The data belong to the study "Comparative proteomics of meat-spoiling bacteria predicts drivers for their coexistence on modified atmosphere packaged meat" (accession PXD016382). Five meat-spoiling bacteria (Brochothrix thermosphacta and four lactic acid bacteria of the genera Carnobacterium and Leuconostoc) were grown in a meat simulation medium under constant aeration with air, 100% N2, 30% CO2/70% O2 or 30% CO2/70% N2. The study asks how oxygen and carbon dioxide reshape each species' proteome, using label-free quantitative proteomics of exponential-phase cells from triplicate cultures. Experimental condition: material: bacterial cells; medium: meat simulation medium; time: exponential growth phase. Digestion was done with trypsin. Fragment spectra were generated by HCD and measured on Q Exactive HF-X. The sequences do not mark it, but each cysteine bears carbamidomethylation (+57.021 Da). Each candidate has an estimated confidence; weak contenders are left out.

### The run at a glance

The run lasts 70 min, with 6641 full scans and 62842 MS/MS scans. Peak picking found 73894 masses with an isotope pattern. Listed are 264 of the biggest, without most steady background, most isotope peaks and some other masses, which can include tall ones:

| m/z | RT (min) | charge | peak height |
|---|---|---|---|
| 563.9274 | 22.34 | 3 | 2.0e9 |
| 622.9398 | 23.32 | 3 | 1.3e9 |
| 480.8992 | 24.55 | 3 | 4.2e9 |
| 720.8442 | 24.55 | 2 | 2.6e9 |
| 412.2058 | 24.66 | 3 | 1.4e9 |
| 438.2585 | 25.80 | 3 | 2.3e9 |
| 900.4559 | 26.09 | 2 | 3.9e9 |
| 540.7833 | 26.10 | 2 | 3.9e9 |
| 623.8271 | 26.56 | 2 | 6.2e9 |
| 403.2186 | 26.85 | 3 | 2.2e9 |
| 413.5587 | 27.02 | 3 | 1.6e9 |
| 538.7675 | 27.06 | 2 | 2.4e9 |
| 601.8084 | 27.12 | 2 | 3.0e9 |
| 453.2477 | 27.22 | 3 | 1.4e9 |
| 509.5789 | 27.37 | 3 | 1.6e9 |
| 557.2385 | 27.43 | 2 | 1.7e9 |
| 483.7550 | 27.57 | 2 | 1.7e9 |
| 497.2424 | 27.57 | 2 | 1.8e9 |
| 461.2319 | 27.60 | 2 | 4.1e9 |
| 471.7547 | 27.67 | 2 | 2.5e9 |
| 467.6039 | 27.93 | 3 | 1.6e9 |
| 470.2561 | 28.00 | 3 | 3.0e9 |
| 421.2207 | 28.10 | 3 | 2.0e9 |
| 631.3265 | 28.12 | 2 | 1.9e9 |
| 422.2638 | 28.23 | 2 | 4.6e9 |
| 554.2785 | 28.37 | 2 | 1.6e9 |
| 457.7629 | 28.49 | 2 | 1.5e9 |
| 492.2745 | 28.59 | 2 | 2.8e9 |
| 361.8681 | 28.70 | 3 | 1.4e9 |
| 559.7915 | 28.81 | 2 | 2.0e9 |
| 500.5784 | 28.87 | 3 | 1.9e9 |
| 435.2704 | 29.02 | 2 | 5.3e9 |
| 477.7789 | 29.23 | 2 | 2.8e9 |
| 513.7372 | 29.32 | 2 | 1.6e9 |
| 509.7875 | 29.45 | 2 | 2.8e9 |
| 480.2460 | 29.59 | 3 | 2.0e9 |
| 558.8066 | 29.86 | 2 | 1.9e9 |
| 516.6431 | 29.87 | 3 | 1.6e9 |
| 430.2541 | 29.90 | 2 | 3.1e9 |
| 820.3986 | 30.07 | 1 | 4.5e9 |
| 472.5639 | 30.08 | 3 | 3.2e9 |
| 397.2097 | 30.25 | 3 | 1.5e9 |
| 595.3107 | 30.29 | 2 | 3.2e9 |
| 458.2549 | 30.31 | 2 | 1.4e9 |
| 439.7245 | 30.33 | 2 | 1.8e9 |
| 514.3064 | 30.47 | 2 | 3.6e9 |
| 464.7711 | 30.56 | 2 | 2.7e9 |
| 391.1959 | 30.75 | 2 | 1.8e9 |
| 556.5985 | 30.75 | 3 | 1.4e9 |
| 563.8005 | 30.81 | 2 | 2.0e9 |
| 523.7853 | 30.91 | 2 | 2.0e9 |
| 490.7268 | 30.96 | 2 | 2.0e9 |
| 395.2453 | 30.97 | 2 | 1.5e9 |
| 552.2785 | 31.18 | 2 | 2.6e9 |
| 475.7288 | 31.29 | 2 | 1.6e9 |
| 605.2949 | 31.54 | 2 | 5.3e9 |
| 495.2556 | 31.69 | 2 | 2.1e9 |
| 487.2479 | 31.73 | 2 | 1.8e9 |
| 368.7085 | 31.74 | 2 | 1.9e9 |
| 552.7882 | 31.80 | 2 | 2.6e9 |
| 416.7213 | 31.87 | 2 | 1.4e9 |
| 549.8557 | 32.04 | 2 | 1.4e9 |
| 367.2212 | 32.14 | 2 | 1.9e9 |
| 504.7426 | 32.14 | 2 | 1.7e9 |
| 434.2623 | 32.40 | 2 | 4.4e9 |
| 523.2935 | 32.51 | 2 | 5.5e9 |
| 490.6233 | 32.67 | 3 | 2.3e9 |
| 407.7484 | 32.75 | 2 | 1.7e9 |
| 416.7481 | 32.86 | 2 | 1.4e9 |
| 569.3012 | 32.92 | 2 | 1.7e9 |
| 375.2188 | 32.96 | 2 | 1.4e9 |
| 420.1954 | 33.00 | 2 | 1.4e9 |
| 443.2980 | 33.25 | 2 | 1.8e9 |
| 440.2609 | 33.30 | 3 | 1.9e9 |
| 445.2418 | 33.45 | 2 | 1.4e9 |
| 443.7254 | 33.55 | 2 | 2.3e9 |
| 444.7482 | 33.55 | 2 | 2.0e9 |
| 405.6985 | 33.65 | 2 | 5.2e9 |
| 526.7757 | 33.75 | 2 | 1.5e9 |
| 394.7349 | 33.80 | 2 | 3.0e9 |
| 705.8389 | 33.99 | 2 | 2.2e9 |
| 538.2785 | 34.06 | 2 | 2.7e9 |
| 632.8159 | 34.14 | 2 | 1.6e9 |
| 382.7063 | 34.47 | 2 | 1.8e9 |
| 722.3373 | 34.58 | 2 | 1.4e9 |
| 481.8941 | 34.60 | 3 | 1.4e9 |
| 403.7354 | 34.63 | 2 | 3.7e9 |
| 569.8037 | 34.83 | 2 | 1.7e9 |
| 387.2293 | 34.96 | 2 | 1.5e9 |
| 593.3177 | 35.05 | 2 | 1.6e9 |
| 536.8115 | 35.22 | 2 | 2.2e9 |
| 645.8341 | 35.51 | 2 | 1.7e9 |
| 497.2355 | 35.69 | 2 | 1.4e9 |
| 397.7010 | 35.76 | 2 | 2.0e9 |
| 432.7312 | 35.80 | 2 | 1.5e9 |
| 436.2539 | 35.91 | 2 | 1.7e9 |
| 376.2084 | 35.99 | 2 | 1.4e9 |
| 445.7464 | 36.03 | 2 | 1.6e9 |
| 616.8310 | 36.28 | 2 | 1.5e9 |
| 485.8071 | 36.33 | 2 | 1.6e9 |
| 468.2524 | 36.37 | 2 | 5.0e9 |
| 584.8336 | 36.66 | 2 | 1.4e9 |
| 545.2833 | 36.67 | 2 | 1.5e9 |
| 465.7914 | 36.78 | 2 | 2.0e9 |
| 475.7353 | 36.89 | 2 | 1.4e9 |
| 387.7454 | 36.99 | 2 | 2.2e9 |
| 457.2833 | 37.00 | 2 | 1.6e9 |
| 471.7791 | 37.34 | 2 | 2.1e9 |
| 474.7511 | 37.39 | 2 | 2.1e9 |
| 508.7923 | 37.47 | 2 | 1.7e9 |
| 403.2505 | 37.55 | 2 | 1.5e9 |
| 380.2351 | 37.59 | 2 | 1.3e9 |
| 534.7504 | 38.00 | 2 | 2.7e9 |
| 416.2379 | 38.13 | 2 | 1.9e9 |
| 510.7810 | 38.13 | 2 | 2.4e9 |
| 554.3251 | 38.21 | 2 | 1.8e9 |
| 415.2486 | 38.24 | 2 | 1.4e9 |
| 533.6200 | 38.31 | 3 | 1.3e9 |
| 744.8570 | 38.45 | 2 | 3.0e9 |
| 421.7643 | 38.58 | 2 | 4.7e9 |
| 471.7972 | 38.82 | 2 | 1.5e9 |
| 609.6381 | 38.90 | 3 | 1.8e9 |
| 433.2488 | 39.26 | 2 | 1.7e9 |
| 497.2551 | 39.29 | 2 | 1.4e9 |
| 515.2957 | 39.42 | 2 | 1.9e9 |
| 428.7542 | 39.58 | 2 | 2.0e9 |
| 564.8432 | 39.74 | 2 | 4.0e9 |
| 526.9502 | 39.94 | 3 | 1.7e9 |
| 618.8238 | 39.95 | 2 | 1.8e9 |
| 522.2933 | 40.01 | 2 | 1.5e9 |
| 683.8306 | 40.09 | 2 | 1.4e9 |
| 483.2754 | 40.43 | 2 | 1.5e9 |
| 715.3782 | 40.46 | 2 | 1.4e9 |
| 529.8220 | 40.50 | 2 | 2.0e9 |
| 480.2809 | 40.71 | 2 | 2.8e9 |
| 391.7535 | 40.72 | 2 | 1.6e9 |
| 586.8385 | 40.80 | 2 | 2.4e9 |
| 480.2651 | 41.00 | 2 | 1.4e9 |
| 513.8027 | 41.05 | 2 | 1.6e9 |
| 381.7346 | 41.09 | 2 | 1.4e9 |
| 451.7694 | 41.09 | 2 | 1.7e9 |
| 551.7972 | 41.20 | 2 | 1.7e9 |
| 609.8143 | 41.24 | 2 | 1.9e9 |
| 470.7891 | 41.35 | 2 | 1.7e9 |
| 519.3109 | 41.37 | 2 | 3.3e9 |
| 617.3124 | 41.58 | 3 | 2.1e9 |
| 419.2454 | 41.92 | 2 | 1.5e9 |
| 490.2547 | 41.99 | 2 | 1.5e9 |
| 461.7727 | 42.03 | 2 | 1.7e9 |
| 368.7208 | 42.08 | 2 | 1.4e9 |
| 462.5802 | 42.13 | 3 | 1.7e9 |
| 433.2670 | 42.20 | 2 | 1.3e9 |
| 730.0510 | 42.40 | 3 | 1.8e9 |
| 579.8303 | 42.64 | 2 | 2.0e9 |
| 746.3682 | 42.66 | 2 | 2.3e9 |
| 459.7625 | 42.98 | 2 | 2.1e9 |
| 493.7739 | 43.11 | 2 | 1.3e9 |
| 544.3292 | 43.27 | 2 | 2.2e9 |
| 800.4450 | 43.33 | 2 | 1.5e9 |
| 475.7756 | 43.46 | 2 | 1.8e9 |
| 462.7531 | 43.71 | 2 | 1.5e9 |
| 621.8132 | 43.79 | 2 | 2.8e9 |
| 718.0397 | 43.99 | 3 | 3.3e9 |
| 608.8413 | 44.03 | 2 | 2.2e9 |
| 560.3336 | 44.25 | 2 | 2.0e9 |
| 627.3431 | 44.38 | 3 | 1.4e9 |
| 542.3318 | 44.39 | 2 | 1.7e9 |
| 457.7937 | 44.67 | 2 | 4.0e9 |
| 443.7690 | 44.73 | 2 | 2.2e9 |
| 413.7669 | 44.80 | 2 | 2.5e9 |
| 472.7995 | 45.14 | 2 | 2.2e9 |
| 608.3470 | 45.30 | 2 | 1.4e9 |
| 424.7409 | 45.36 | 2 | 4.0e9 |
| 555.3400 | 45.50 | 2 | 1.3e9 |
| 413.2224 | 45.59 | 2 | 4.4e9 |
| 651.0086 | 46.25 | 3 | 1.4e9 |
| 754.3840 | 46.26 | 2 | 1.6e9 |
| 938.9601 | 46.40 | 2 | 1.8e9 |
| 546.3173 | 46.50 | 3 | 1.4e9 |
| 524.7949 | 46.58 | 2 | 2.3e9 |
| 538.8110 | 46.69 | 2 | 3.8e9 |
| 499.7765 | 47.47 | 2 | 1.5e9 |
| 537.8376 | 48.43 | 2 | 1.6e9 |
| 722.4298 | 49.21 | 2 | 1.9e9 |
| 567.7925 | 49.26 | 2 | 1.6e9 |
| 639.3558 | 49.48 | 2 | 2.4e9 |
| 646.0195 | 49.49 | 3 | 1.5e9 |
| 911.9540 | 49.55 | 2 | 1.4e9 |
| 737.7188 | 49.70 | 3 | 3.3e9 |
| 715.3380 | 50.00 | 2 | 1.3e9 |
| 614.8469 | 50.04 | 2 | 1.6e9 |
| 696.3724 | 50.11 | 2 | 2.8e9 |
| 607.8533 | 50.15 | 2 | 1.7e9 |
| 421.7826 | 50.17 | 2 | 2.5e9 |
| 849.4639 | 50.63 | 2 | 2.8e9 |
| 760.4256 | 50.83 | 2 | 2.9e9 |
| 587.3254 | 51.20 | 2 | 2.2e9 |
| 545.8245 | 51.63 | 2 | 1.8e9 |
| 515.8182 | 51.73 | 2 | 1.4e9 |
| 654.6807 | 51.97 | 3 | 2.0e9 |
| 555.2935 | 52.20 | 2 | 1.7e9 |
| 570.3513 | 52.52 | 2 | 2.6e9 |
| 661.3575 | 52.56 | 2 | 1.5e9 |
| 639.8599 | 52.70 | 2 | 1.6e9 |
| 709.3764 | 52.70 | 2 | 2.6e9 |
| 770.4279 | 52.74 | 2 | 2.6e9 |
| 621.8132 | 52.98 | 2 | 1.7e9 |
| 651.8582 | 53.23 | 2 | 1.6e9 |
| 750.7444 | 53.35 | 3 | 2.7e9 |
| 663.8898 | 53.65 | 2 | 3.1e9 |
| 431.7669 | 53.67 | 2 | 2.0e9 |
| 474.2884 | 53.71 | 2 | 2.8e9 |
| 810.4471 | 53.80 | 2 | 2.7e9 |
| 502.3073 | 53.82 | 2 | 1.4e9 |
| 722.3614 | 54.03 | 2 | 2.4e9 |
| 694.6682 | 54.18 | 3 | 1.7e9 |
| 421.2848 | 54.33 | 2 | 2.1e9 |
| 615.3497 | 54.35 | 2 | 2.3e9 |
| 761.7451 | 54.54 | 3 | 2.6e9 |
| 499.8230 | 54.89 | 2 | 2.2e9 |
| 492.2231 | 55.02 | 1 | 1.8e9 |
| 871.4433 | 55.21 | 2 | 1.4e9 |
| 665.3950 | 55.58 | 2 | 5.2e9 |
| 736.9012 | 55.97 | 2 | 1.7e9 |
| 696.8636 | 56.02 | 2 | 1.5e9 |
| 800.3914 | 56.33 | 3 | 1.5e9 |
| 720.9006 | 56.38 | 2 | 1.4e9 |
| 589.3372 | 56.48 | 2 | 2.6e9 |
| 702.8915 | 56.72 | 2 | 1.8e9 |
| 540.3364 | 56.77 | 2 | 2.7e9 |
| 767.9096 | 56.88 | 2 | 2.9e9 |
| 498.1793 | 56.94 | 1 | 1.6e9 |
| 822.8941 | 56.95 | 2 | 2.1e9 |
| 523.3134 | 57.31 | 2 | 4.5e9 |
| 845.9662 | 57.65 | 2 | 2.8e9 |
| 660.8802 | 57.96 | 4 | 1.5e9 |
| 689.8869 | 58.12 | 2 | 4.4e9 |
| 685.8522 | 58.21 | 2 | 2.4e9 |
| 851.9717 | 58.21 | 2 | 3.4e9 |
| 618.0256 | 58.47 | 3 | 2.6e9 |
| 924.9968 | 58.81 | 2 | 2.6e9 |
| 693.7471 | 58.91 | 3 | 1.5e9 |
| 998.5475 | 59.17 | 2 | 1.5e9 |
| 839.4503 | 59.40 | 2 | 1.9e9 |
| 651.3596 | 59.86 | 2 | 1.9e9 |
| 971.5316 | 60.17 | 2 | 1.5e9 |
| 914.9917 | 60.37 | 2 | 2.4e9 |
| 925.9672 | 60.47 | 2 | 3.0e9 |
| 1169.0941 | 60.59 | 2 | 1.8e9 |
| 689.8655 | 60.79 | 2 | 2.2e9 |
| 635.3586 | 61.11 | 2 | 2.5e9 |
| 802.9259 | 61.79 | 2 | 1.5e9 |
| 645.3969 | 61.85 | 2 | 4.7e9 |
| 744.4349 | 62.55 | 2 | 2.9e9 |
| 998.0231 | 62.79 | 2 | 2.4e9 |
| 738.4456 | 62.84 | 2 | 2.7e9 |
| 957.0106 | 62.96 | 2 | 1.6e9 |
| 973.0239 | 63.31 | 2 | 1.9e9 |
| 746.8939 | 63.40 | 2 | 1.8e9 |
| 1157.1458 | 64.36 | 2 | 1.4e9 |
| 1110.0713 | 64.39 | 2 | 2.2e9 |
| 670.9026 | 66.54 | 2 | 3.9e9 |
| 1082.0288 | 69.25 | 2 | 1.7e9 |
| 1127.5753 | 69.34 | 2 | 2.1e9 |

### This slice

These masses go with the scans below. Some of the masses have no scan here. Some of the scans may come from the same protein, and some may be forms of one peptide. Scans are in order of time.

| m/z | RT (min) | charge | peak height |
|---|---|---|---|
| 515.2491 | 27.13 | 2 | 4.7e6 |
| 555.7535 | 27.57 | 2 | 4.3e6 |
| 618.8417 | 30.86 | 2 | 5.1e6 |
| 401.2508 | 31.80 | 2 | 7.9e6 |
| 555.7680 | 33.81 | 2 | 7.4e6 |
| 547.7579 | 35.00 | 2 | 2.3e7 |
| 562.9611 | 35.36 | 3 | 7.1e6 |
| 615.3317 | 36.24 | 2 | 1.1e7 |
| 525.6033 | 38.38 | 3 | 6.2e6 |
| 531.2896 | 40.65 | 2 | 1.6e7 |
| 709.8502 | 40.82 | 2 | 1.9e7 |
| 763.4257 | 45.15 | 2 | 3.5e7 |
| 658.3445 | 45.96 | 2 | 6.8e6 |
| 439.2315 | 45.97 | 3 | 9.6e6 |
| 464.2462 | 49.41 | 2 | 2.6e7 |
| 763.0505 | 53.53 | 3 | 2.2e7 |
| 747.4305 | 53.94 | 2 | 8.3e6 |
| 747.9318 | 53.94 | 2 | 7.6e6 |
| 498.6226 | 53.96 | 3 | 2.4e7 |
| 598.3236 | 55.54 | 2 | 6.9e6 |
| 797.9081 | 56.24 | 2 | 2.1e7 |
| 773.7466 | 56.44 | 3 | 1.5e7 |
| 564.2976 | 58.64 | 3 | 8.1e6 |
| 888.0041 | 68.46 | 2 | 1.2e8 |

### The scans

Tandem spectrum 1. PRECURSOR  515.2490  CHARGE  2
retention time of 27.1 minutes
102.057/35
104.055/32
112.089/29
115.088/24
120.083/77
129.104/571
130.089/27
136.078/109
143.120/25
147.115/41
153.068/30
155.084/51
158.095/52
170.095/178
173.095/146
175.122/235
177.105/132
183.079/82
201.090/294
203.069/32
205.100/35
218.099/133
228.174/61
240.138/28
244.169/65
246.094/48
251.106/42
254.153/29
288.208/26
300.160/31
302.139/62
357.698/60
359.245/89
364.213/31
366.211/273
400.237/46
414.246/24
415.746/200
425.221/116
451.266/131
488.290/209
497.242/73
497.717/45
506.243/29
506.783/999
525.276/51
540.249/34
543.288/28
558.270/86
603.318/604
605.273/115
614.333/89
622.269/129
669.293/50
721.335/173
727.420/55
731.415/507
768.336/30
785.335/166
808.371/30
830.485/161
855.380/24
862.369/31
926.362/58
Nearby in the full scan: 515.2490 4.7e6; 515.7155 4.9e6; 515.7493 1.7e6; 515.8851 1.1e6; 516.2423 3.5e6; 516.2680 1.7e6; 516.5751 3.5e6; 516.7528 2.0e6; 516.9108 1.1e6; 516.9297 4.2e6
Peptide candidates:
#1 GFREDYSR 0.90
From: Ribosome biogenesis GTPase A (ylqF, A0AAW9JY83)
Fragment assignments:
m/z 102.057: imm. E
m/z 112.089: imm. R-NH3
m/z 120.083: imm. F
m/z 136.078: imm. Y
m/z 158.095: y1-NH3
m/z 175.122: y1
m/z 177.105: a2
m/z 205.100: b2
m/z 425.221: y3
m/z 506.243: precursor-H2O(2+)
m/z 540.249: y4
m/z 605.273: b5
m/z 669.293: y5
m/z 768.336: b6
m/z 808.371: y6-NH3
m/z 855.380: b7

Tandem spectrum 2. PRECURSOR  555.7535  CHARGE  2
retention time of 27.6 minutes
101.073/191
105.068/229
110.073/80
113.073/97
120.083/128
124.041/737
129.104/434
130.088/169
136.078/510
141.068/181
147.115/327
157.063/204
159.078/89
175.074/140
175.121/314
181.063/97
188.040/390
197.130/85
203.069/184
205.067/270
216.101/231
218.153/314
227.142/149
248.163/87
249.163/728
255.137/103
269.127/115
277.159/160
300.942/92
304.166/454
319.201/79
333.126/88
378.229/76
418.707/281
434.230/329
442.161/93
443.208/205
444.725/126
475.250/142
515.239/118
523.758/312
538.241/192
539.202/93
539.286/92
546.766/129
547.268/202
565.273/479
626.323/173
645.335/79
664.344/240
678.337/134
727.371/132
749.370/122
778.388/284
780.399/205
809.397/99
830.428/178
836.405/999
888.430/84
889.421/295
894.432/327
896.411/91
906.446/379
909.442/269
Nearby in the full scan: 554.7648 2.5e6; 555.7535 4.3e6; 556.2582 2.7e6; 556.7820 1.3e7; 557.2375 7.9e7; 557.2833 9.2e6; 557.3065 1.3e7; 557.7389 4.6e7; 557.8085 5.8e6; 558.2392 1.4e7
Peptide candidates:
#1 GM(+15.99)QNVMSEAK 0.90
From: Ribosome biogenesis GTPase A (ylqF, A0AAW9JY83)
Fragment assignments:
m/z 101.073: imm. Q
m/z 129.104: y1-H2O
m/z 130.088: y1-NH3
m/z 141.068: b2-CH4SO
m/z 147.115: y1
m/z 205.067: b2
m/z 218.153: y2
m/z 269.127: b3-CH4SO
m/z 333.126: b3
m/z 434.230: y4
m/z 444.725: y8-H2O(2+)
m/z 523.758: precursor-CH4SO(2+)
m/z 547.268: y5-H2O
m/z 565.273: y5
m/z 664.344: y6
m/z 778.388: y7
m/z 888.430: y8-H2O
m/z 889.421: y8-NH3
m/z 906.446: y8

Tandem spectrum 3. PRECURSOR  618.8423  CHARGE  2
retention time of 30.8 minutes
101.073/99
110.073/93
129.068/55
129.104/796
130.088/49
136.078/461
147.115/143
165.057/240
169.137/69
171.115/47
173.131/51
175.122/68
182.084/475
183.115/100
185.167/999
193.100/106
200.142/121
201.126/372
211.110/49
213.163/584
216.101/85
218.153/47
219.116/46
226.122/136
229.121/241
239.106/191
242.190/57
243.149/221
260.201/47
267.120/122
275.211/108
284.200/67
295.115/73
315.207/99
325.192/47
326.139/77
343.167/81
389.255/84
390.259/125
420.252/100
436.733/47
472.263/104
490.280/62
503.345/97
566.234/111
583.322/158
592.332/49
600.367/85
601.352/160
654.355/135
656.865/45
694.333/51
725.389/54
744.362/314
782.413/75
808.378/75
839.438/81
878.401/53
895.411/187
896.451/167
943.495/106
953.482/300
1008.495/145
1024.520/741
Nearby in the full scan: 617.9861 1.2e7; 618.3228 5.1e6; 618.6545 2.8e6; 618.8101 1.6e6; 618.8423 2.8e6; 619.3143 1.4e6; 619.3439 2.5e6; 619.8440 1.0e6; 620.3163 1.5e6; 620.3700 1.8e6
Peptide candidates:
#1 LVAGGGGAAYTTAK 0.99
From: 3-oxoacyl-ACP reductase (RAK27_14920, A0AAW9JWG1)
Fragment assignments:
m/z 101.073: int. AG-CO
m/z 129.068: int. AG
m/z 129.104: y1-H2O
m/z 130.088: y1-NH3
m/z 136.078: imm. Y
m/z 147.115: y1
m/z 171.115: int. VA
m/z 185.167: a2
m/z 200.142: y2-H2O
m/z 201.126: y2-NH3
m/z 213.163: b2
m/z 218.153: y2
m/z 284.200: b3
m/z 420.252: y4
m/z 583.322: b8
m/z 725.389: y7
m/z 782.413: y8
m/z 839.438: y9
m/z 896.451: y10
m/z 953.482: y11
m/z 1024.520: y12

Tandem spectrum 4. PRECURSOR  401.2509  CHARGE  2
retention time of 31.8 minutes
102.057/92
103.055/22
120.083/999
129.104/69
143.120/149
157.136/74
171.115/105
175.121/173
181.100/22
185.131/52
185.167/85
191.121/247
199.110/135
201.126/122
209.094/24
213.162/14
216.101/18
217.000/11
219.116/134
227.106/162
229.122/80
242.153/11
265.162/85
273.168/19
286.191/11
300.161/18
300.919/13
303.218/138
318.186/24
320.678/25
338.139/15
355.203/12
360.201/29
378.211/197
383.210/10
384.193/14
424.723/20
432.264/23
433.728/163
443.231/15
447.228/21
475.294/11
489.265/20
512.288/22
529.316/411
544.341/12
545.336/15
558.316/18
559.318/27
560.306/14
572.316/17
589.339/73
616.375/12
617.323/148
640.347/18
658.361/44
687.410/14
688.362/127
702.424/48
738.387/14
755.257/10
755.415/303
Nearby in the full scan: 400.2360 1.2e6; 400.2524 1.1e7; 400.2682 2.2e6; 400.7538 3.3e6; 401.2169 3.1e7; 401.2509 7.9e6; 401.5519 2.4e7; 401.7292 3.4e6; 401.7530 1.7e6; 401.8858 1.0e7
Peptide candidates:
#1 VLNTNLK 0.90
From: 3-oxoacyl-ACP reductase (RAK27_14920, A0AAW9JWG1)
Fragment assignments:
m/z 185.167: a2
m/z 213.162: b2
m/z 475.294: y4
m/z 589.339: y5
m/z 702.424: y6

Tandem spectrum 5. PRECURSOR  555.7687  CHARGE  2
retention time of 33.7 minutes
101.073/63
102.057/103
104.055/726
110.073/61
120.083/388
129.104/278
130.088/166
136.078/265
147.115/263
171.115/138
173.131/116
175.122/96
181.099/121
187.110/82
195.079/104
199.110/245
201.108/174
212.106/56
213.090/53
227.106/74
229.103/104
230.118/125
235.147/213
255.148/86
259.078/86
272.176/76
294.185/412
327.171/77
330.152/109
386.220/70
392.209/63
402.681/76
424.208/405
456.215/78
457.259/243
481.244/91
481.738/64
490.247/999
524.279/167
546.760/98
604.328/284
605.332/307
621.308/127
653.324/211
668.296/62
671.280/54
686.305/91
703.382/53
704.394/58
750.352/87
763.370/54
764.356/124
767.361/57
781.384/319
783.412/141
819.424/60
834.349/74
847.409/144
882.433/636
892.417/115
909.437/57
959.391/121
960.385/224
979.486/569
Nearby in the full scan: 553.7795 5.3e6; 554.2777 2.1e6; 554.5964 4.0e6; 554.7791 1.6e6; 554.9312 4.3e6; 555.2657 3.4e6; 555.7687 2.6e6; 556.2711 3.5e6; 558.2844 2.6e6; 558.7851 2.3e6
Peptide candidates:
#1 MPTQETEFK 0.99
From: Replication-associated protein (BN424_pb0010, A0A1Z5AZE7)
Fragment assignments:
m/z 101.073: imm. Q
m/z 102.057: imm. E
m/z 104.055: imm. M
m/z 120.083: imm. F
m/z 129.104: y1-H2O
m/z 130.088: y1-NH3
m/z 147.115: y1
m/z 171.115: int. PT-CO
m/z 181.099: int. PT-H2O
m/z 199.110: int. PT
m/z 201.108: a2
m/z 212.106: int. TQ-H2O
m/z 229.103: b2
m/z 230.118: int. TQ
m/z 294.185: y2
m/z 327.171: int. PTQ
m/z 330.152: b3
m/z 456.215: int. PTQE
m/z 481.244: y8-H2O(2+)
m/z 481.738: y8-NH3(2+)
m/z 490.247: y8(2+)
m/z 524.279: y4
m/z 546.760: precursor-H2O(2+)
m/z 653.324: y5
m/z 671.280: b6-NH3
m/z 686.305: int. PTQETE
m/z 763.370: y6-H2O
m/z 764.356: y6-NH3
m/z 781.384: y6
m/z 882.433: y7
m/z 979.486: y8

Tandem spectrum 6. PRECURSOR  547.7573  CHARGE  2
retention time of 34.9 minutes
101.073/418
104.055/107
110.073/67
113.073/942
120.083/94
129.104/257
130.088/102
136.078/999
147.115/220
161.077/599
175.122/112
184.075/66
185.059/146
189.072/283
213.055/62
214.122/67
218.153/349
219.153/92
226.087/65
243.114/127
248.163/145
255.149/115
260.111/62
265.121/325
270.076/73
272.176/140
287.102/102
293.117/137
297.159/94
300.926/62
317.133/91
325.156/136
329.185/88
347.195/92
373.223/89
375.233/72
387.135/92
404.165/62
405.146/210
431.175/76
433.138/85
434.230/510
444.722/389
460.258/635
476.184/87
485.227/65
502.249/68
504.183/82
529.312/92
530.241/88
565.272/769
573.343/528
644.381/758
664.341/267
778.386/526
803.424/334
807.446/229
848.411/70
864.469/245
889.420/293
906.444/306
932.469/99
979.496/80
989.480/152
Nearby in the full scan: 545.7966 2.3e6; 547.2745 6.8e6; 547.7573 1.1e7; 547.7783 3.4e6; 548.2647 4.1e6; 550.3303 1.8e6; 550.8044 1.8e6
Against scan 2, this peptide measures about 15.99 Da lighter. Recurring here: scan 2's y1, y2, y4, y5, y6, y7 and y8. Shifted by that mass: scan 2's b2 to 189.072, b3 to 317.133.
Peptide candidates:
#1 GMQNVMSEAK 0.99
From: Ribosome biogenesis GTPase A (ylqF, A0AAW9JY83)
Fragment assignments:
m/z 101.073: imm. Q
m/z 104.055: imm. M
m/z 129.104: y1-H2O
m/z 130.088: y1-NH3
m/z 147.115: y1
m/z 161.077: a2
m/z 189.072: b2
m/z 218.153: y2
m/z 317.133: b3
m/z 329.185: y3-H2O
m/z 347.195: y3
m/z 431.175: b4
m/z 434.230: y4
m/z 444.722: y8-H2O(2+)
m/z 502.249: a5
m/z 530.241: b5
m/z 565.272: y5
m/z 664.341: y6
m/z 778.386: y7
m/z 889.420: y8-NH3
m/z 906.444: y8

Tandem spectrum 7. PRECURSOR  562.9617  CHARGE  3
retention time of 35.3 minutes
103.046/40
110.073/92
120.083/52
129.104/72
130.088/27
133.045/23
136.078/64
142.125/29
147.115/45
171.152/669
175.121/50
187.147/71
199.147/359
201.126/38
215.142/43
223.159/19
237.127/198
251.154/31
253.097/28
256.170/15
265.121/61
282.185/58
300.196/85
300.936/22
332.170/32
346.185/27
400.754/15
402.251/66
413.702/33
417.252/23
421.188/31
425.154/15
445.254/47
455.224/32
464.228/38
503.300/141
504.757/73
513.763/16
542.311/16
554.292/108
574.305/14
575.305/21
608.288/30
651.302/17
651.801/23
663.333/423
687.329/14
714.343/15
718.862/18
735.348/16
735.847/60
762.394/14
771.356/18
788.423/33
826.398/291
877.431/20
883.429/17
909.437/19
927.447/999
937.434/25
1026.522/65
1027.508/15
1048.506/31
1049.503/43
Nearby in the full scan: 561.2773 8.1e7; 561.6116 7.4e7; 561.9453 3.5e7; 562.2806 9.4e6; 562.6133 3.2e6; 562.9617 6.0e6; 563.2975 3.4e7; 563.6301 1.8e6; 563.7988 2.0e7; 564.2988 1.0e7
Peptide candidates:
#1 HLDNQYKDEVNALK 0.90
From: Replication-associated protein (BN424_pb0010, A0A1Z5AZE7)
Fragment assignments:
m/z 110.073: imm. H
m/z 129.104: y1-H2O
m/z 130.088: y1-NH3
m/z 136.078: imm. Y
m/z 147.115: y1
m/z 223.159: a2
m/z 251.154: b2
m/z 608.288: b5
m/z 714.343: b12(2+)
m/z 718.862: y12(2+)
m/z 771.356: b6
m/z 788.423: y7
Probable second peptide in the scan: VVTYCTGGIR (2+, m/z 563.30): y1 175.121, b2 199.147, b3 300.196, y4 402.251, y5 503.300, y6 663.333, y7 826.398, y8 927.447, y9 1026.522

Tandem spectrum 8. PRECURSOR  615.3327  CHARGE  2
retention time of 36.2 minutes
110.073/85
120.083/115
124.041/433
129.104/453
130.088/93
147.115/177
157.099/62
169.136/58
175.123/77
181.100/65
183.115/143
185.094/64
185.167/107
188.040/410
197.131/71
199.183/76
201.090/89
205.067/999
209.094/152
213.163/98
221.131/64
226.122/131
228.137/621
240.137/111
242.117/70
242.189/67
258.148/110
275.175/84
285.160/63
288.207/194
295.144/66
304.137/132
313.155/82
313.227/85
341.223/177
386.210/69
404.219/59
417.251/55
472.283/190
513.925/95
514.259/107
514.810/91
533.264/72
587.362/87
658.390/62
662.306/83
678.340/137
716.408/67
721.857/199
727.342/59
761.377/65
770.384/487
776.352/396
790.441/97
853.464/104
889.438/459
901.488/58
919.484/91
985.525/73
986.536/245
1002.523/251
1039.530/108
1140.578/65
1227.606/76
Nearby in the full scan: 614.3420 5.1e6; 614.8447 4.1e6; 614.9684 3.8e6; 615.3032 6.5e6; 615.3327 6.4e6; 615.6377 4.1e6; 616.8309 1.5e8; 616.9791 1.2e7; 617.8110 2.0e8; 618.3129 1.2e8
Peptide candidates:
#1 GAVLLNEEEQK 0.99
From: Replication-associated protein (BN424_pb0010, A0A1Z5AZE7)
Fragment assignments:
m/z 129.104: y1-H2O
m/z 130.088: y1-NH3
m/z 147.115: y1
m/z 228.137: b3
m/z 258.148: y2-NH3
m/z 275.175: y2
m/z 313.227: a4
m/z 341.223: b4
m/z 386.210: y3-H2O
m/z 404.219: y3
m/z 533.264: y4
m/z 662.306: y5
m/z 776.352: y6
m/z 889.438: y7
m/z 1002.523: y8
Probable second peptide in the scan: GM(+15.99)VPSGASTGEHEAVELR (3+, m/z 614.97): y1 175.123, b2 205.067, y2 288.207, b3 304.137, y3 417.251, y5 587.362, y6 716.408, y7 853.464, y9 1039.530, y10 1140.578, y11 1227.606

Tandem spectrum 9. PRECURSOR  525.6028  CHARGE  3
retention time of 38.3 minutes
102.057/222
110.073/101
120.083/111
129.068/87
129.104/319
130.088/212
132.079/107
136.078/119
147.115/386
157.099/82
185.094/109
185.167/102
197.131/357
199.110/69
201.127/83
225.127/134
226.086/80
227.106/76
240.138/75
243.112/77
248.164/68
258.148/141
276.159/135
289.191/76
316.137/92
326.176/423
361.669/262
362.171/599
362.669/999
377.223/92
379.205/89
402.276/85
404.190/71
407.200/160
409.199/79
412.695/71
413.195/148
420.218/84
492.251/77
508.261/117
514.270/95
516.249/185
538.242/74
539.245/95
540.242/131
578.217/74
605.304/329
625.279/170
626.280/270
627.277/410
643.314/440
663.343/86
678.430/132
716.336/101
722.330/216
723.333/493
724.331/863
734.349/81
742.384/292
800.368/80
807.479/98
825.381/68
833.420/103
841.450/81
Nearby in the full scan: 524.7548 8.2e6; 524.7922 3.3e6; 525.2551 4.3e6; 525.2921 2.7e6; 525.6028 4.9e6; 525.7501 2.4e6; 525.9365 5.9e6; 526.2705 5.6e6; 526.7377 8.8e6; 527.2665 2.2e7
Peptide candidates:
#1 RIDEEVVEPEMTK 0.99
From: Replication initiation control protein YabA (yabA, A0AAW9K5B2)
Fragment assignments:
m/z 102.057: imm. E
m/z 129.104: y1-H2O
m/z 130.088: y1-NH3
m/z 147.115: y1
m/z 248.164: y2
m/z 326.176: int. VEP
m/z 379.205: y3
m/z 514.270: b4
m/z 605.304: y5
m/z 626.280: b5-NH3
m/z 643.314: b5
m/z 716.336: y6-H2O
m/z 734.349: y6
m/z 742.384: b6
m/z 833.420: y7
m/z 841.450: b7

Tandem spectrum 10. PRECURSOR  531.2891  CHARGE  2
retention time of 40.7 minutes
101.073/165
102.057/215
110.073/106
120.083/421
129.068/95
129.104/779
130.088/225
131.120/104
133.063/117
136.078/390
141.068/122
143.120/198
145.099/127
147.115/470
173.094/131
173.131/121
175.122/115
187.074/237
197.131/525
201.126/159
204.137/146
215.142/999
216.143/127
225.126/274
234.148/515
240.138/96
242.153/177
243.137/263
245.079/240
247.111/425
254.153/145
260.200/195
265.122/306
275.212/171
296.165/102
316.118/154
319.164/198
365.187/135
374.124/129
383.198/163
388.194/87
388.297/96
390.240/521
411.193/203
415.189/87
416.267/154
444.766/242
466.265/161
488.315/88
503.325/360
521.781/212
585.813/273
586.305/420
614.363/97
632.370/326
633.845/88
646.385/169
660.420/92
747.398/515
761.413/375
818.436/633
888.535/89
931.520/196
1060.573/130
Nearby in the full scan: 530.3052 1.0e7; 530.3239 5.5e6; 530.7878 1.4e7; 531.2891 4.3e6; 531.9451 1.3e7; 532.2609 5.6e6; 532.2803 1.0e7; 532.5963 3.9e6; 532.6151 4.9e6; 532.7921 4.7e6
Peptide candidates:
#1 ELADELGVSK as its M+1 isotope 0.95
#2 EIADEIGVSK as its M+1 isotope 0.05
From: Replication-associated protein (BN424_pb0010, A0A1Z5AZE7)
Fragment assignments (first sequence):
m/z 102.057: a1
m/z 129.104: y1-H2O
m/z 130.088: y1-NH3
m/z 147.115: y1
m/z 187.074: int. AD
m/z 215.142: a2
m/z 225.126: b2-H2O
m/z 234.148: y2
m/z 243.137: b2
m/z 245.079: int. DE
m/z 296.165: b3-H2O
m/z 316.118: int. ADE
m/z 390.240: y4
m/z 411.193: b4-H2O
m/z 415.189: int. DELG
m/z 466.265: y9(2+)
m/z 503.325: y5
m/z 521.781: precursor-H2O(2+)
m/z 614.363: y6-H2O
m/z 632.370: y6
m/z 747.398: y7
m/z 818.436: y8
m/z 931.520: y9
m/z 1060.573: precursor

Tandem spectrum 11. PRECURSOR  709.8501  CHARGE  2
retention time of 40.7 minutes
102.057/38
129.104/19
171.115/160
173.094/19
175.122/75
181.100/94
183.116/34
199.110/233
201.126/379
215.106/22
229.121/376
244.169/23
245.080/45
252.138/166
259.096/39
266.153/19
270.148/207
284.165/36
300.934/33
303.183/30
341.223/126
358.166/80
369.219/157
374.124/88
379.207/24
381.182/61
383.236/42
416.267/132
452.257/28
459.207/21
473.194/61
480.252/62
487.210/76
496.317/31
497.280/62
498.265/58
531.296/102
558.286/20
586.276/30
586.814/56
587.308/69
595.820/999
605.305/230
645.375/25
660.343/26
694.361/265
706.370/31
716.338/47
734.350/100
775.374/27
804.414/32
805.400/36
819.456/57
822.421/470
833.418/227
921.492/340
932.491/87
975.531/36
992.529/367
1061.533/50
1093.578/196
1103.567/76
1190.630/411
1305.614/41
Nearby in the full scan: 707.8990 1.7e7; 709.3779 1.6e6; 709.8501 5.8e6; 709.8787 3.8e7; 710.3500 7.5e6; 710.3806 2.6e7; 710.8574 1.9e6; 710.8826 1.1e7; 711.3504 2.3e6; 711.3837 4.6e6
Relative to scan 9, this peptide measures about 156.10 Da lighter. Shared peaks include that scan's y3, y5, y6 and y7. Moved by the same mass: scan 9's b4 to 358.166 (b3 here), b5 to 487.210 (b4 here), b6 to 586.276 (b5 here).
Peptide candidates:
#1 IDEEVVEPEMTK 0.99
From: Replication initiation control protein YabA (yabA, A0AAW9K5B2)
Fragment assignments:
m/z 102.057: imm. E
m/z 129.104: y1-H2O
m/z 201.126: a2
m/z 229.121: b2
m/z 358.166: b3
m/z 374.124: int. DEE
m/z 379.207: y3
m/z 473.194: int. DEEV
m/z 487.210: b4
m/z 558.286: a5
m/z 586.276: b5
m/z 605.305: y5
m/z 716.338: y6-H2O
m/z 734.350: y6
m/z 833.418: y7
m/z 932.491: y8
m/z 1061.533: y9
m/z 1305.614: y11
Probable second peptide in the scan: VEPTAVQYDLQR (2+, m/z 709.88): y1 175.122, y2 303.183, y3 416.267, b5 498.265, y4 531.296, y5 694.361, y6 822.421, y7 921.492, y8 992.529, y9 1093.578, y10 1190.630

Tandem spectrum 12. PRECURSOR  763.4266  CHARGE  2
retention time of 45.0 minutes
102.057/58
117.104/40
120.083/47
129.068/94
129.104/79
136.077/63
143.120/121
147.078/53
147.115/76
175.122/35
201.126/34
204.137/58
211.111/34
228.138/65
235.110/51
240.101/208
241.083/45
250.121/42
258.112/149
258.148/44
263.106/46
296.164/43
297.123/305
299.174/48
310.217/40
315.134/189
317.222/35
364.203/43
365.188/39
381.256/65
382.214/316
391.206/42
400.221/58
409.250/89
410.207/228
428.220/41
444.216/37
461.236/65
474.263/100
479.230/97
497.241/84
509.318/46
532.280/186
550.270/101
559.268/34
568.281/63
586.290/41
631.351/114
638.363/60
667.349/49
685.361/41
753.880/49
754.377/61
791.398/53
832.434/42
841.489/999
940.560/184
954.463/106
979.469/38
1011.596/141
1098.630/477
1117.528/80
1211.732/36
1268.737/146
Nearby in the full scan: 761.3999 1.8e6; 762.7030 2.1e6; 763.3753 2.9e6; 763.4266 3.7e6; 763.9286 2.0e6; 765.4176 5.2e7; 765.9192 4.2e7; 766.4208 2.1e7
Peptide candidates:
#1 EQGISAVPIVAQEGK 0.99
From: Ribosome biogenesis GTPase A (ylqF, A0AAW9JY83)
Fragment assignments:
m/z 102.057: a1
m/z 129.104: y1-H2O
m/z 147.115: y1
m/z 201.126: int. IS
m/z 204.137: y2
m/z 240.101: b2-H2O
m/z 241.083: b2-NH3
m/z 258.112: b2
m/z 258.148: int. GIS
m/z 297.123: b3-H2O
m/z 299.174: int. QGI
m/z 310.217: int. VPI
m/z 315.134: b3
m/z 381.256: int. AVPI
m/z 410.207: b4-H2O
m/z 428.220: b4
m/z 444.216: y4-NH3
m/z 497.241: b5-H2O
m/z 509.318: int. PIVAQ
m/z 532.280: y5
m/z 568.281: b6-H2O
m/z 586.290: b6
m/z 631.351: y6
m/z 638.363: int. PIVAQE
m/z 667.349: b7-H2O
m/z 685.361: b7
m/z 841.489: y8
m/z 940.560: y9
m/z 1011.596: y10
m/z 1098.630: y11
m/z 1268.737: y13

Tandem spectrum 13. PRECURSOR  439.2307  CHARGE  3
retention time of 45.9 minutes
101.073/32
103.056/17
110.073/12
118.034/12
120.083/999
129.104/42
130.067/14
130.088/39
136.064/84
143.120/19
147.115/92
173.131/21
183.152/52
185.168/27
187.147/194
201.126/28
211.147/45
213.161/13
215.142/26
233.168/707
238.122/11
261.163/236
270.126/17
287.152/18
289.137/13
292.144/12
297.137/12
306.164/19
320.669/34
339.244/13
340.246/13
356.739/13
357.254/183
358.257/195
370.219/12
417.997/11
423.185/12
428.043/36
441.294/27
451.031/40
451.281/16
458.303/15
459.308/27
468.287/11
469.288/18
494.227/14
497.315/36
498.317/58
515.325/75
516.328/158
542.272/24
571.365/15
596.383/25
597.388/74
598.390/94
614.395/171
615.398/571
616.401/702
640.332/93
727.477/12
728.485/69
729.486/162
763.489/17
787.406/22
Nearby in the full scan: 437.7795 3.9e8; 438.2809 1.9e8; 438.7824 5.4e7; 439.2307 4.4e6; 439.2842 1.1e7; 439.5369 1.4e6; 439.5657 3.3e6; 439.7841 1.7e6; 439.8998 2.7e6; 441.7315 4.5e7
Peptide candidates:
#1 TIQWFPGHMAK 0.90
From: Ribosome biogenesis GTPase A (ylqF, A0AAW9JY83)
Fragment assignments:
m/z 101.073: imm. Q
m/z 110.073: imm. H
m/z 120.083: imm. F
m/z 129.104: y1-H2O
m/z 130.088: y1-NH3
m/z 147.115: y1
m/z 187.147: a2
m/z 201.126: y2-NH3
m/z 215.142: b2
m/z 292.144: int. PGH
m/z 320.669: y6(2+)
m/z 423.185: int. PGHM
m/z 494.227: int. PGHMA
m/z 640.332: y6
m/z 787.406: y7
Probable second peptide in the scan: FLVGTPIK (2+, m/z 437.78): b2 261.163, y3 357.254, y4 458.303, y5 515.325, y6 614.395, y7 727.477

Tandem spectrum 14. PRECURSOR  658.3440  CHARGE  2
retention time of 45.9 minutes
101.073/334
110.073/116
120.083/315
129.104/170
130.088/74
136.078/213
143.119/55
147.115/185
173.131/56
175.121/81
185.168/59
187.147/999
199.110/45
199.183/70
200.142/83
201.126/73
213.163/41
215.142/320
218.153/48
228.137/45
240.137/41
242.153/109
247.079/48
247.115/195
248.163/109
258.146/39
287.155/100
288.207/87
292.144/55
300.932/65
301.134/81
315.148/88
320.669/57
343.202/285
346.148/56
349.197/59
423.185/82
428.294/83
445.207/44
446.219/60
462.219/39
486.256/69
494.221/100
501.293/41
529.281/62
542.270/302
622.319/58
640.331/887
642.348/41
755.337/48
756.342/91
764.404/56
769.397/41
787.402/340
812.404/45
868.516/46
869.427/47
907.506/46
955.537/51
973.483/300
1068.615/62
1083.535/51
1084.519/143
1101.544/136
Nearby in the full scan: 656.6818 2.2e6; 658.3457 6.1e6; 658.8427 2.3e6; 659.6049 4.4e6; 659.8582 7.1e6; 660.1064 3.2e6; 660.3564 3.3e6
Same neutral mass as scan 13, at another charge and at about the same time. The peaks in common include scan 13's b2, y1, y6, y6(2+) and y7.
Peptide candidates:
#1 TIQWFPGHMAK 0.99
From: Ribosome biogenesis GTPase A (ylqF, A0AAW9JY83)
Fragment assignments:
m/z 101.073: imm. Q
m/z 110.073: imm. H
m/z 120.083: imm. F
m/z 129.104: y1-H2O
m/z 130.088: y1-NH3
m/z 147.115: y1
m/z 187.147: a2
m/z 200.142: y2-H2O
m/z 201.126: y2-NH3
m/z 215.142: b2
m/z 218.153: y2
m/z 242.153: int. IQ
m/z 287.155: int. QW-CO
m/z 292.144: int. PGH
m/z 315.148: int. QW
m/z 320.669: y6(2+)
m/z 343.202: b3
m/z 349.197: y3
m/z 423.185: int. PGHM
m/z 462.219: int. QWF
m/z 486.256: y4
m/z 494.221: int. PGHMA
m/z 529.281: b4
m/z 640.331: y6
m/z 787.402: y7
m/z 973.483: y8
m/z 1084.519: y9-NH3
m/z 1101.544: y9

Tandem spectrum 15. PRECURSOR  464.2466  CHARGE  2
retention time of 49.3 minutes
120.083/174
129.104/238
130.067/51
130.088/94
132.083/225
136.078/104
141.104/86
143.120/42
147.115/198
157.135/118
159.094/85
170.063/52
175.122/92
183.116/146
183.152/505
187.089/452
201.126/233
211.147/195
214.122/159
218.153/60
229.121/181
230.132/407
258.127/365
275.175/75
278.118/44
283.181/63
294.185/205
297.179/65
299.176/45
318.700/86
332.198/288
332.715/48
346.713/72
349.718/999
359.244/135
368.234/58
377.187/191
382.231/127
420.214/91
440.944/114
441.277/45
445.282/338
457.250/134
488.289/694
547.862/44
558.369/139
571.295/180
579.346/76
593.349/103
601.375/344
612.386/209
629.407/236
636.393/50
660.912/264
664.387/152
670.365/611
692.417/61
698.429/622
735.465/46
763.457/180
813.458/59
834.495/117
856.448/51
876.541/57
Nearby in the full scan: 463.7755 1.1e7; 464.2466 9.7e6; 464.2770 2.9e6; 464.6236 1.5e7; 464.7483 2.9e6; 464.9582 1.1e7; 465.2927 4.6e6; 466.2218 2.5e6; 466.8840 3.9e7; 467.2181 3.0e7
Peptide candidates:
#1 AWVNYFK 0.99
From: Ribosome biogenesis GTPase A (ylqF, A0AAW9JY83)
Fragment assignments:
m/z 120.083: imm. F
m/z 129.104: y1-H2O
m/z 130.088: y1-NH3
m/z 136.078: imm. Y
m/z 147.115: y1
m/z 159.094: imm. W
m/z 230.132: a2
m/z 258.127: b2
m/z 294.185: y2
m/z 377.187: int. VNY
m/z 420.214: y6-NH3(2+)
m/z 457.250: y3
m/z 571.295: y4
m/z 670.365: y5
m/z 856.448: y6
Probable second peptide in the scan: LDPIEALR (2+, m/z 463.78): y1 175.122, b2 229.121, y3 359.244, y4 488.289, y5 601.375, y6 698.429, y7 813.458

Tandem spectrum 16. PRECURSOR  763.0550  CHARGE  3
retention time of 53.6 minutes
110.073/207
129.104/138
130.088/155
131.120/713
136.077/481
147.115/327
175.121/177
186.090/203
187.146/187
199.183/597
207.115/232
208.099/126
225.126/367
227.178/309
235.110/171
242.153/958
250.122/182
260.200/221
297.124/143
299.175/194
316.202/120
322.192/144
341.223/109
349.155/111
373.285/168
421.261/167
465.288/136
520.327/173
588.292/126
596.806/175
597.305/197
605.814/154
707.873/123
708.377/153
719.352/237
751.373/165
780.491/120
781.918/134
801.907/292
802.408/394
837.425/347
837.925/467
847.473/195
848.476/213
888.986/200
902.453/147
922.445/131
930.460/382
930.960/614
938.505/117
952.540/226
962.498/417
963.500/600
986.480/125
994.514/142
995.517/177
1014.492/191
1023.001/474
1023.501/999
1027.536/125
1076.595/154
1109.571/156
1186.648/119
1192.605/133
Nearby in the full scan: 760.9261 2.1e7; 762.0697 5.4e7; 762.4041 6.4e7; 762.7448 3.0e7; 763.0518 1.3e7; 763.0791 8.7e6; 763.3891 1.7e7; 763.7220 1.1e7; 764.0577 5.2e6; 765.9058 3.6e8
Peptide candidates: none found

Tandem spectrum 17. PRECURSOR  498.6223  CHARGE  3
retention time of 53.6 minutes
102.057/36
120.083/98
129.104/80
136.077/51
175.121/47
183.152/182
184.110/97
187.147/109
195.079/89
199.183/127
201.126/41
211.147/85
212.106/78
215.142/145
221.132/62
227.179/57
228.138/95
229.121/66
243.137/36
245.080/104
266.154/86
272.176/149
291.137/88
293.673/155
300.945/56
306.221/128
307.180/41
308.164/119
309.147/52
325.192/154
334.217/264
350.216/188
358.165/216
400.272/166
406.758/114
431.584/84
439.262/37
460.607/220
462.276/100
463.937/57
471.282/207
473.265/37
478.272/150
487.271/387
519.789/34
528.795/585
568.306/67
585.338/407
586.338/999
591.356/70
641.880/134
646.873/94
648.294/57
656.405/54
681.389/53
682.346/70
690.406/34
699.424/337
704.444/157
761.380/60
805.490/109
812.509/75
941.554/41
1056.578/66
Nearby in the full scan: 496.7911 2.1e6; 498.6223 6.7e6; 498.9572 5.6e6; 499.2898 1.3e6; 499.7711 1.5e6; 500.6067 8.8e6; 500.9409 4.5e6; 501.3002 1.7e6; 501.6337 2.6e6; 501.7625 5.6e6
Peptide candidates:
#1 NPILDELIGEKPR 0.99
From: Ribosome biogenesis GTPase A (ylqF, A0AAW9JY83)
Fragment assignments:
m/z 102.057: imm. E
m/z 175.121: y1
m/z 183.152: int. PI-CO
m/z 184.110: a2
m/z 195.079: b2-NH3
m/z 199.183: int. IL-CO
m/z 201.126: int. LD-CO
m/z 211.147: int. PI
m/z 212.106: b2
m/z 215.142: int. EL-CO
m/z 227.179: int. IL
m/z 229.121: int. LD
m/z 243.137: int. EL
m/z 245.080: int. DE
m/z 272.176: y2
m/z 293.673: y5(2+)
m/z 307.180: b3-H2O
m/z 308.164: b3-NH3
m/z 325.192: b3
m/z 350.216: y6(2+)
m/z 358.165: int. LDE
m/z 400.272: y3
m/z 406.758: y7(2+)
m/z 439.262: int. PILD
m/z 460.607: y12(3+)
m/z 462.276: y8-H2O(2+)
m/z 471.282: y8(2+)
m/z 519.789: y9-H2O(2+)
m/z 528.795: y9(2+)
m/z 568.306: int. PILDE
m/z 585.338: y10(2+)
m/z 586.338: y5
m/z 641.880: y11(2+)
m/z 681.389: int. PILDEL
m/z 682.346: b6
m/z 690.406: y12(2+)
m/z 699.424: y6
m/z 812.509: y7
m/z 941.554: y8
m/z 1056.578: y9

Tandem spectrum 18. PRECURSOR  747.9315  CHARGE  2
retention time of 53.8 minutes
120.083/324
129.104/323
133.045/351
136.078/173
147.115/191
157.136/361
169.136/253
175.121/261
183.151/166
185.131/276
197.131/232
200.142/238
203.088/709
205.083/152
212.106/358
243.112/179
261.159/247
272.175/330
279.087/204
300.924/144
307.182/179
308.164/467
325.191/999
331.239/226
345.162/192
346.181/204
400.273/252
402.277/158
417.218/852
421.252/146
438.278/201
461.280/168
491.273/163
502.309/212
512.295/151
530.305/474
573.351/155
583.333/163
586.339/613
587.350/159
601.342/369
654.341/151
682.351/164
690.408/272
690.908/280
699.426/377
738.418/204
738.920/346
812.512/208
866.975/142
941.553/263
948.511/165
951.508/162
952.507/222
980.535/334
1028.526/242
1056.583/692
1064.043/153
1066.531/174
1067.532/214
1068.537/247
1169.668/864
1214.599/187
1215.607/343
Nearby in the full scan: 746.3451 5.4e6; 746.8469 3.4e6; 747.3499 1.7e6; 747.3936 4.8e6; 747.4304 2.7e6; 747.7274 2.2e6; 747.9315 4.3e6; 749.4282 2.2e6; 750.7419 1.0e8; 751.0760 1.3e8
Peptide candidates:
#1 NPILDELIGEKPR as its M+1 isotope 0.99
From: Ribosome biogenesis GTPase A (ylqF, A0AAW9JY83)
Fragment assignments:
m/z 175.121: y1
m/z 212.106: b2
m/z 272.175: y2
m/z 307.182: b3-H2O
m/z 308.164: b3-NH3
m/z 325.191: b3
m/z 400.273: y3
m/z 421.252: b4-NH3
m/z 438.278: b4
m/z 586.339: y5
m/z 682.351: b6
m/z 690.408: y12(2+)
m/z 690.908: y12(2+) isotope
m/z 699.426: y6
m/z 738.418: precursor-H2O(2+)
m/z 738.920: precursor-NH3(2+)
m/z 812.512: y7
m/z 941.553: y8
m/z 948.511: b9-NH3
m/z 1056.583: y9
m/z 1169.668: y10

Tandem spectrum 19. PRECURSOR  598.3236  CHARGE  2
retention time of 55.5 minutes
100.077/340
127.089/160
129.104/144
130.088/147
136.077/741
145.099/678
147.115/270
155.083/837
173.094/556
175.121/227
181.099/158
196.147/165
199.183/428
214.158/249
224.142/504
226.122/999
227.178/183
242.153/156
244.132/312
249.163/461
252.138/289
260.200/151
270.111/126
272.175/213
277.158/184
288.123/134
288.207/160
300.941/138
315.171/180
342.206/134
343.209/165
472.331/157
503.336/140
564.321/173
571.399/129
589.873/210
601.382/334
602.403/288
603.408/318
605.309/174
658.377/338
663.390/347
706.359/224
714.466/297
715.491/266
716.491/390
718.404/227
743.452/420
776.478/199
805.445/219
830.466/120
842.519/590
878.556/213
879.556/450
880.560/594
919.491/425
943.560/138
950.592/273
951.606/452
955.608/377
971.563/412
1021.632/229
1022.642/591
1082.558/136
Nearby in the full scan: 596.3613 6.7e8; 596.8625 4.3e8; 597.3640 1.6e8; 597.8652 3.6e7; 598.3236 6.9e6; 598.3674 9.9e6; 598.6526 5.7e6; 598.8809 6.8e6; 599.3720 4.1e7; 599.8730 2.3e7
Peptide candidates:
#1 ASEMIVFEIR as its M+1 isotope 0.90
#2 IYNSPWFLR 0.05
From: Ribosome biogenesis GTPase A (ylqF, A0AAW9JY83)
Fragment assignments (first sequence):
m/z 175.121: y1
m/z 270.111: b3-H2O
m/z 288.123: b3
m/z 288.207: y2
m/z 564.321: y4
m/z 663.390: y5
m/z 776.478: y6

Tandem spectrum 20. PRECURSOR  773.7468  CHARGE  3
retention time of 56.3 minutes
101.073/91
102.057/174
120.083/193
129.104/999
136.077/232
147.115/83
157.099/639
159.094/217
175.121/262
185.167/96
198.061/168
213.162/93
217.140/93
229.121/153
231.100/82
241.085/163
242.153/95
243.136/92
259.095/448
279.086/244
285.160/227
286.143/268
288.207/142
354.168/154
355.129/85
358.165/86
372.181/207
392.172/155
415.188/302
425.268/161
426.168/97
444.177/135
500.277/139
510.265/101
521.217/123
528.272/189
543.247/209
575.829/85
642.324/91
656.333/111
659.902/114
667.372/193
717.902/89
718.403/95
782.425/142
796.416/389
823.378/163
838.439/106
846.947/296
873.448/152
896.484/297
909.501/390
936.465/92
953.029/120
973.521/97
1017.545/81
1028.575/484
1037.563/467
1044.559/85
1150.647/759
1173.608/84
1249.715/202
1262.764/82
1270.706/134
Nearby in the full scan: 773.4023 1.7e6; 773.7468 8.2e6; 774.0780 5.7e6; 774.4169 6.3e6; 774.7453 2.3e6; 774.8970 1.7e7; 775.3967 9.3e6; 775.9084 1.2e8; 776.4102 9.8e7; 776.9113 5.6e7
Peptide candidates:
#1 GVEELVEENAVLQIENQHLR 0.99
From: Replication initiation control protein YabA (yabA, A0AAW9K5B2)
Fragment assignments:
m/z 101.073: imm. Q
m/z 102.057: imm. E
m/z 129.104: a2
m/z 157.099: b2
m/z 175.121: y1
m/z 185.167: int. LV-CO
m/z 213.162: int. LV
m/z 229.121: int. VE
m/z 231.100: int. EE-CO
m/z 241.085: int. EE-H2O
m/z 242.153: int. LQ
m/z 243.136: int. EL
m/z 259.095: int. EE
m/z 285.160: int. NAV
m/z 286.143: b3
m/z 288.207: y2
m/z 354.168: int. EEL-H2O
m/z 358.165: int. VEE
m/z 372.181: int. EEL
m/z 415.188: b4
m/z 425.268: y3
m/z 444.177: int. EENA
m/z 500.277: a5
m/z 510.265: b5-H2O
m/z 528.272: b5
m/z 575.829: y9(2+)
m/z 667.372: y5
m/z 717.902: y12(2+)
m/z 718.403: y12(2+) isotope
m/z 782.425: y13(2+)
m/z 796.416: y6
m/z 838.439: y14-NH3(2+)
m/z 846.947: y14(2+)
m/z 896.484: y15(2+)
m/z 909.501: y7
m/z 953.029: y16(2+)
m/z 1017.545: y17(2+)
m/z 1037.563: y8
m/z 1150.647: y9
m/z 1249.715: y10

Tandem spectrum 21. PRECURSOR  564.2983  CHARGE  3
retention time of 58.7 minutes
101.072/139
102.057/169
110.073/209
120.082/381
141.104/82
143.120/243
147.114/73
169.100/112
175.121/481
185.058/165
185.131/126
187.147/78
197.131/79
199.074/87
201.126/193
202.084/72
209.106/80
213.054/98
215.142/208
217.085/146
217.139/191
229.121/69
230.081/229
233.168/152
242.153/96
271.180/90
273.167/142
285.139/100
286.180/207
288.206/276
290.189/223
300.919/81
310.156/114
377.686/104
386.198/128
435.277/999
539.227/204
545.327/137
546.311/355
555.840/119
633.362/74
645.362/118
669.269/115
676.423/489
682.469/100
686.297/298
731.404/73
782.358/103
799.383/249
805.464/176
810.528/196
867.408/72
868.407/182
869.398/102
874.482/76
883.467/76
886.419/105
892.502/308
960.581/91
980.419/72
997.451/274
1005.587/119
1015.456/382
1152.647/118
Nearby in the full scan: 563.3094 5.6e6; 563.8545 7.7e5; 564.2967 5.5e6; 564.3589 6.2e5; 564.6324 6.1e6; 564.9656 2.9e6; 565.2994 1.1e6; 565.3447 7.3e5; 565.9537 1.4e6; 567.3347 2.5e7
Peptide candidates:
#1 DNTAHFLSEIQFLR 0.99
From: Replication-associated protein (BN424_pb0010, A0A1Z5AZE7)
Fragment assignments:
m/z 101.072: imm. Q
m/z 102.057: imm. E
m/z 110.073: imm. H
m/z 120.082: imm. F
m/z 175.121: y1
m/z 199.074: int. SE-H2O
m/z 201.126: int. LS
m/z 202.084: a2
m/z 209.106: int. AH
m/z 213.054: b2-NH3
m/z 217.085: int. SE
m/z 230.081: b2
m/z 242.153: int. IQ
m/z 271.180: y2-NH3
m/z 285.139: int. HF
m/z 288.206: y2
m/z 310.156: int. TAH
m/z 435.277: y3
m/z 539.227: b5
m/z 545.327: y4-H2O
m/z 546.311: y4-NH3
m/z 645.362: y10(2+)
m/z 669.269: b6-NH3
m/z 676.423: y5
m/z 686.297: b6
m/z 731.404: y12(2+)
m/z 782.358: b7-NH3
m/z 799.383: b7
m/z 805.464: y6
m/z 868.407: b8-H2O
m/z 874.482: y7-H2O
m/z 886.419: b8
m/z 892.502: y7
m/z 997.451: b9-H2O
m/z 1005.587: y8
m/z 1015.456: b9
m/z 1152.647: y9

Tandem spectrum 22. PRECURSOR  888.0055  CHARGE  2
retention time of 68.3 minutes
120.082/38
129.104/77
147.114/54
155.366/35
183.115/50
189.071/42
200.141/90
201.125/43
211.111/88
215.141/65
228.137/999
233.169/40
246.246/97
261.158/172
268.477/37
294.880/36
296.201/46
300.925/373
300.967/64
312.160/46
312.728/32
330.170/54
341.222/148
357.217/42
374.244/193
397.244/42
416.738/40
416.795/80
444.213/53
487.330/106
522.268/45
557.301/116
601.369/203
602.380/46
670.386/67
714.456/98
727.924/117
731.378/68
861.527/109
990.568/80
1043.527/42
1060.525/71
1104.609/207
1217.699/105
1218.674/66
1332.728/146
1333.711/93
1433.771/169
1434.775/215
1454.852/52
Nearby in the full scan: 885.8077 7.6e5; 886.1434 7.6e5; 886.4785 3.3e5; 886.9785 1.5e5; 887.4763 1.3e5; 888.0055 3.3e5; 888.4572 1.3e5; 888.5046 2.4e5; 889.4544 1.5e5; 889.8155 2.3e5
Peptide candidates: unassigned
Part of the spectrum fits: LNITDINEFINILNK (2+, m/z 887.50): y1 147.114, y5 601.369, y6 714.456, y8 990.568, b9 1060.525, y9 1104.609, y12 1433.771

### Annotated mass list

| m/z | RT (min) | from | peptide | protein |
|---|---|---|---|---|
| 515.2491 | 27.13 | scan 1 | GFREDYSR | ylqF |
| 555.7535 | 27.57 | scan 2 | GM(+15.99)QNVMSEAK | ylqF |
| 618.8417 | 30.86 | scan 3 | LVAGGGGAAYTTAK | 3-oxoacyl-ACP reductase (A0AAW9JWG1) |
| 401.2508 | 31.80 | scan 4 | VLNTNLK | 3-oxoacyl-ACP reductase (A0AAW9JWG1) |
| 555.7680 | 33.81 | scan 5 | MPTQETEFK | Replication-associated protein (A0A1Z5AZE7) |
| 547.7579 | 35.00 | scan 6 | GMQNVMSEAK | ylqF |
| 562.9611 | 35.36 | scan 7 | HLDNQYKDEVNALK | Replication-associated protein (A0A1Z5AZE7) |
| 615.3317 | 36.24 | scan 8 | GAVLLNEEEQK | Replication-associated protein (A0A1Z5AZE7) |
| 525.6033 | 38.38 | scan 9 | RIDEEVVEPEMTK | yabA |
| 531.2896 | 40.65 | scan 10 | ELADELGVSK as its M+1 isotope | Replication-associated protein (A0A1Z5AZE7) |
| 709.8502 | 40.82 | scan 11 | IDEEVVEPEMTK | yabA |
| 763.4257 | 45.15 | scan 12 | EQGISAVPIVAQEGK | ylqF |
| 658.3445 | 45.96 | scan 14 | TIQWFPGHMAK | ylqF |
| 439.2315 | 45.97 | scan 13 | TIQWFPGHMAK | ylqF |
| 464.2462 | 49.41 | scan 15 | AWVNYFK | ylqF |
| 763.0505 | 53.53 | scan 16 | unlabelled | - |
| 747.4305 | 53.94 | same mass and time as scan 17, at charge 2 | NPILDELIGEKPR | ylqF |
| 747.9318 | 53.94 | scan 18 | NPILDELIGEKPR as its M+1 isotope | ylqF |
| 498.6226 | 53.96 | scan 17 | NPILDELIGEKPR | ylqF |
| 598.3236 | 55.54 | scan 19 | ASEMIVFEIR as its M+1 isotope | ylqF |
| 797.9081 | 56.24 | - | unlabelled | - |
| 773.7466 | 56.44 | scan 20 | GVEELVEENAVLQIENQHLR | yabA |
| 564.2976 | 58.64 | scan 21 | DNTAHFLSEIQFLR | Replication-associated protein (A0A1Z5AZE7) |
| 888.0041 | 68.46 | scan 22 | unlabelled | - |

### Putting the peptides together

- Scans 1, 2, 6, 12, 13, 14, 15, 17, 18 and 19: 7 peptides of Ribosome biogenesis GTPase A (ylqF, A0AAW9JY83). These scans cover residues 2-12, 41-53, 70-101 and 248-265 of its 289 residues.
- Scans 3 and 4: 2 peptides of 3-oxoacyl-ACP reductase (RAK27_14920, A0AAW9JWG1). These scans cover residues 113-119 and 149-162 of its 254 residues.
- Scans 5, 7, 8, 10 and 21: 5 peptides of Replication-associated protein (BN424_pb0010, A0A1Z5AZE7). These scans cover residues 10-19, 40-50, 136-149 and 195-217 of its 248 residues.
- Scans 9, 11 and 20: 3 peptides of Replication initiation control protein YabA (yabA, A0AAW9K5B2). These scans cover residues 30-49 and 60-72 of its 115 residues.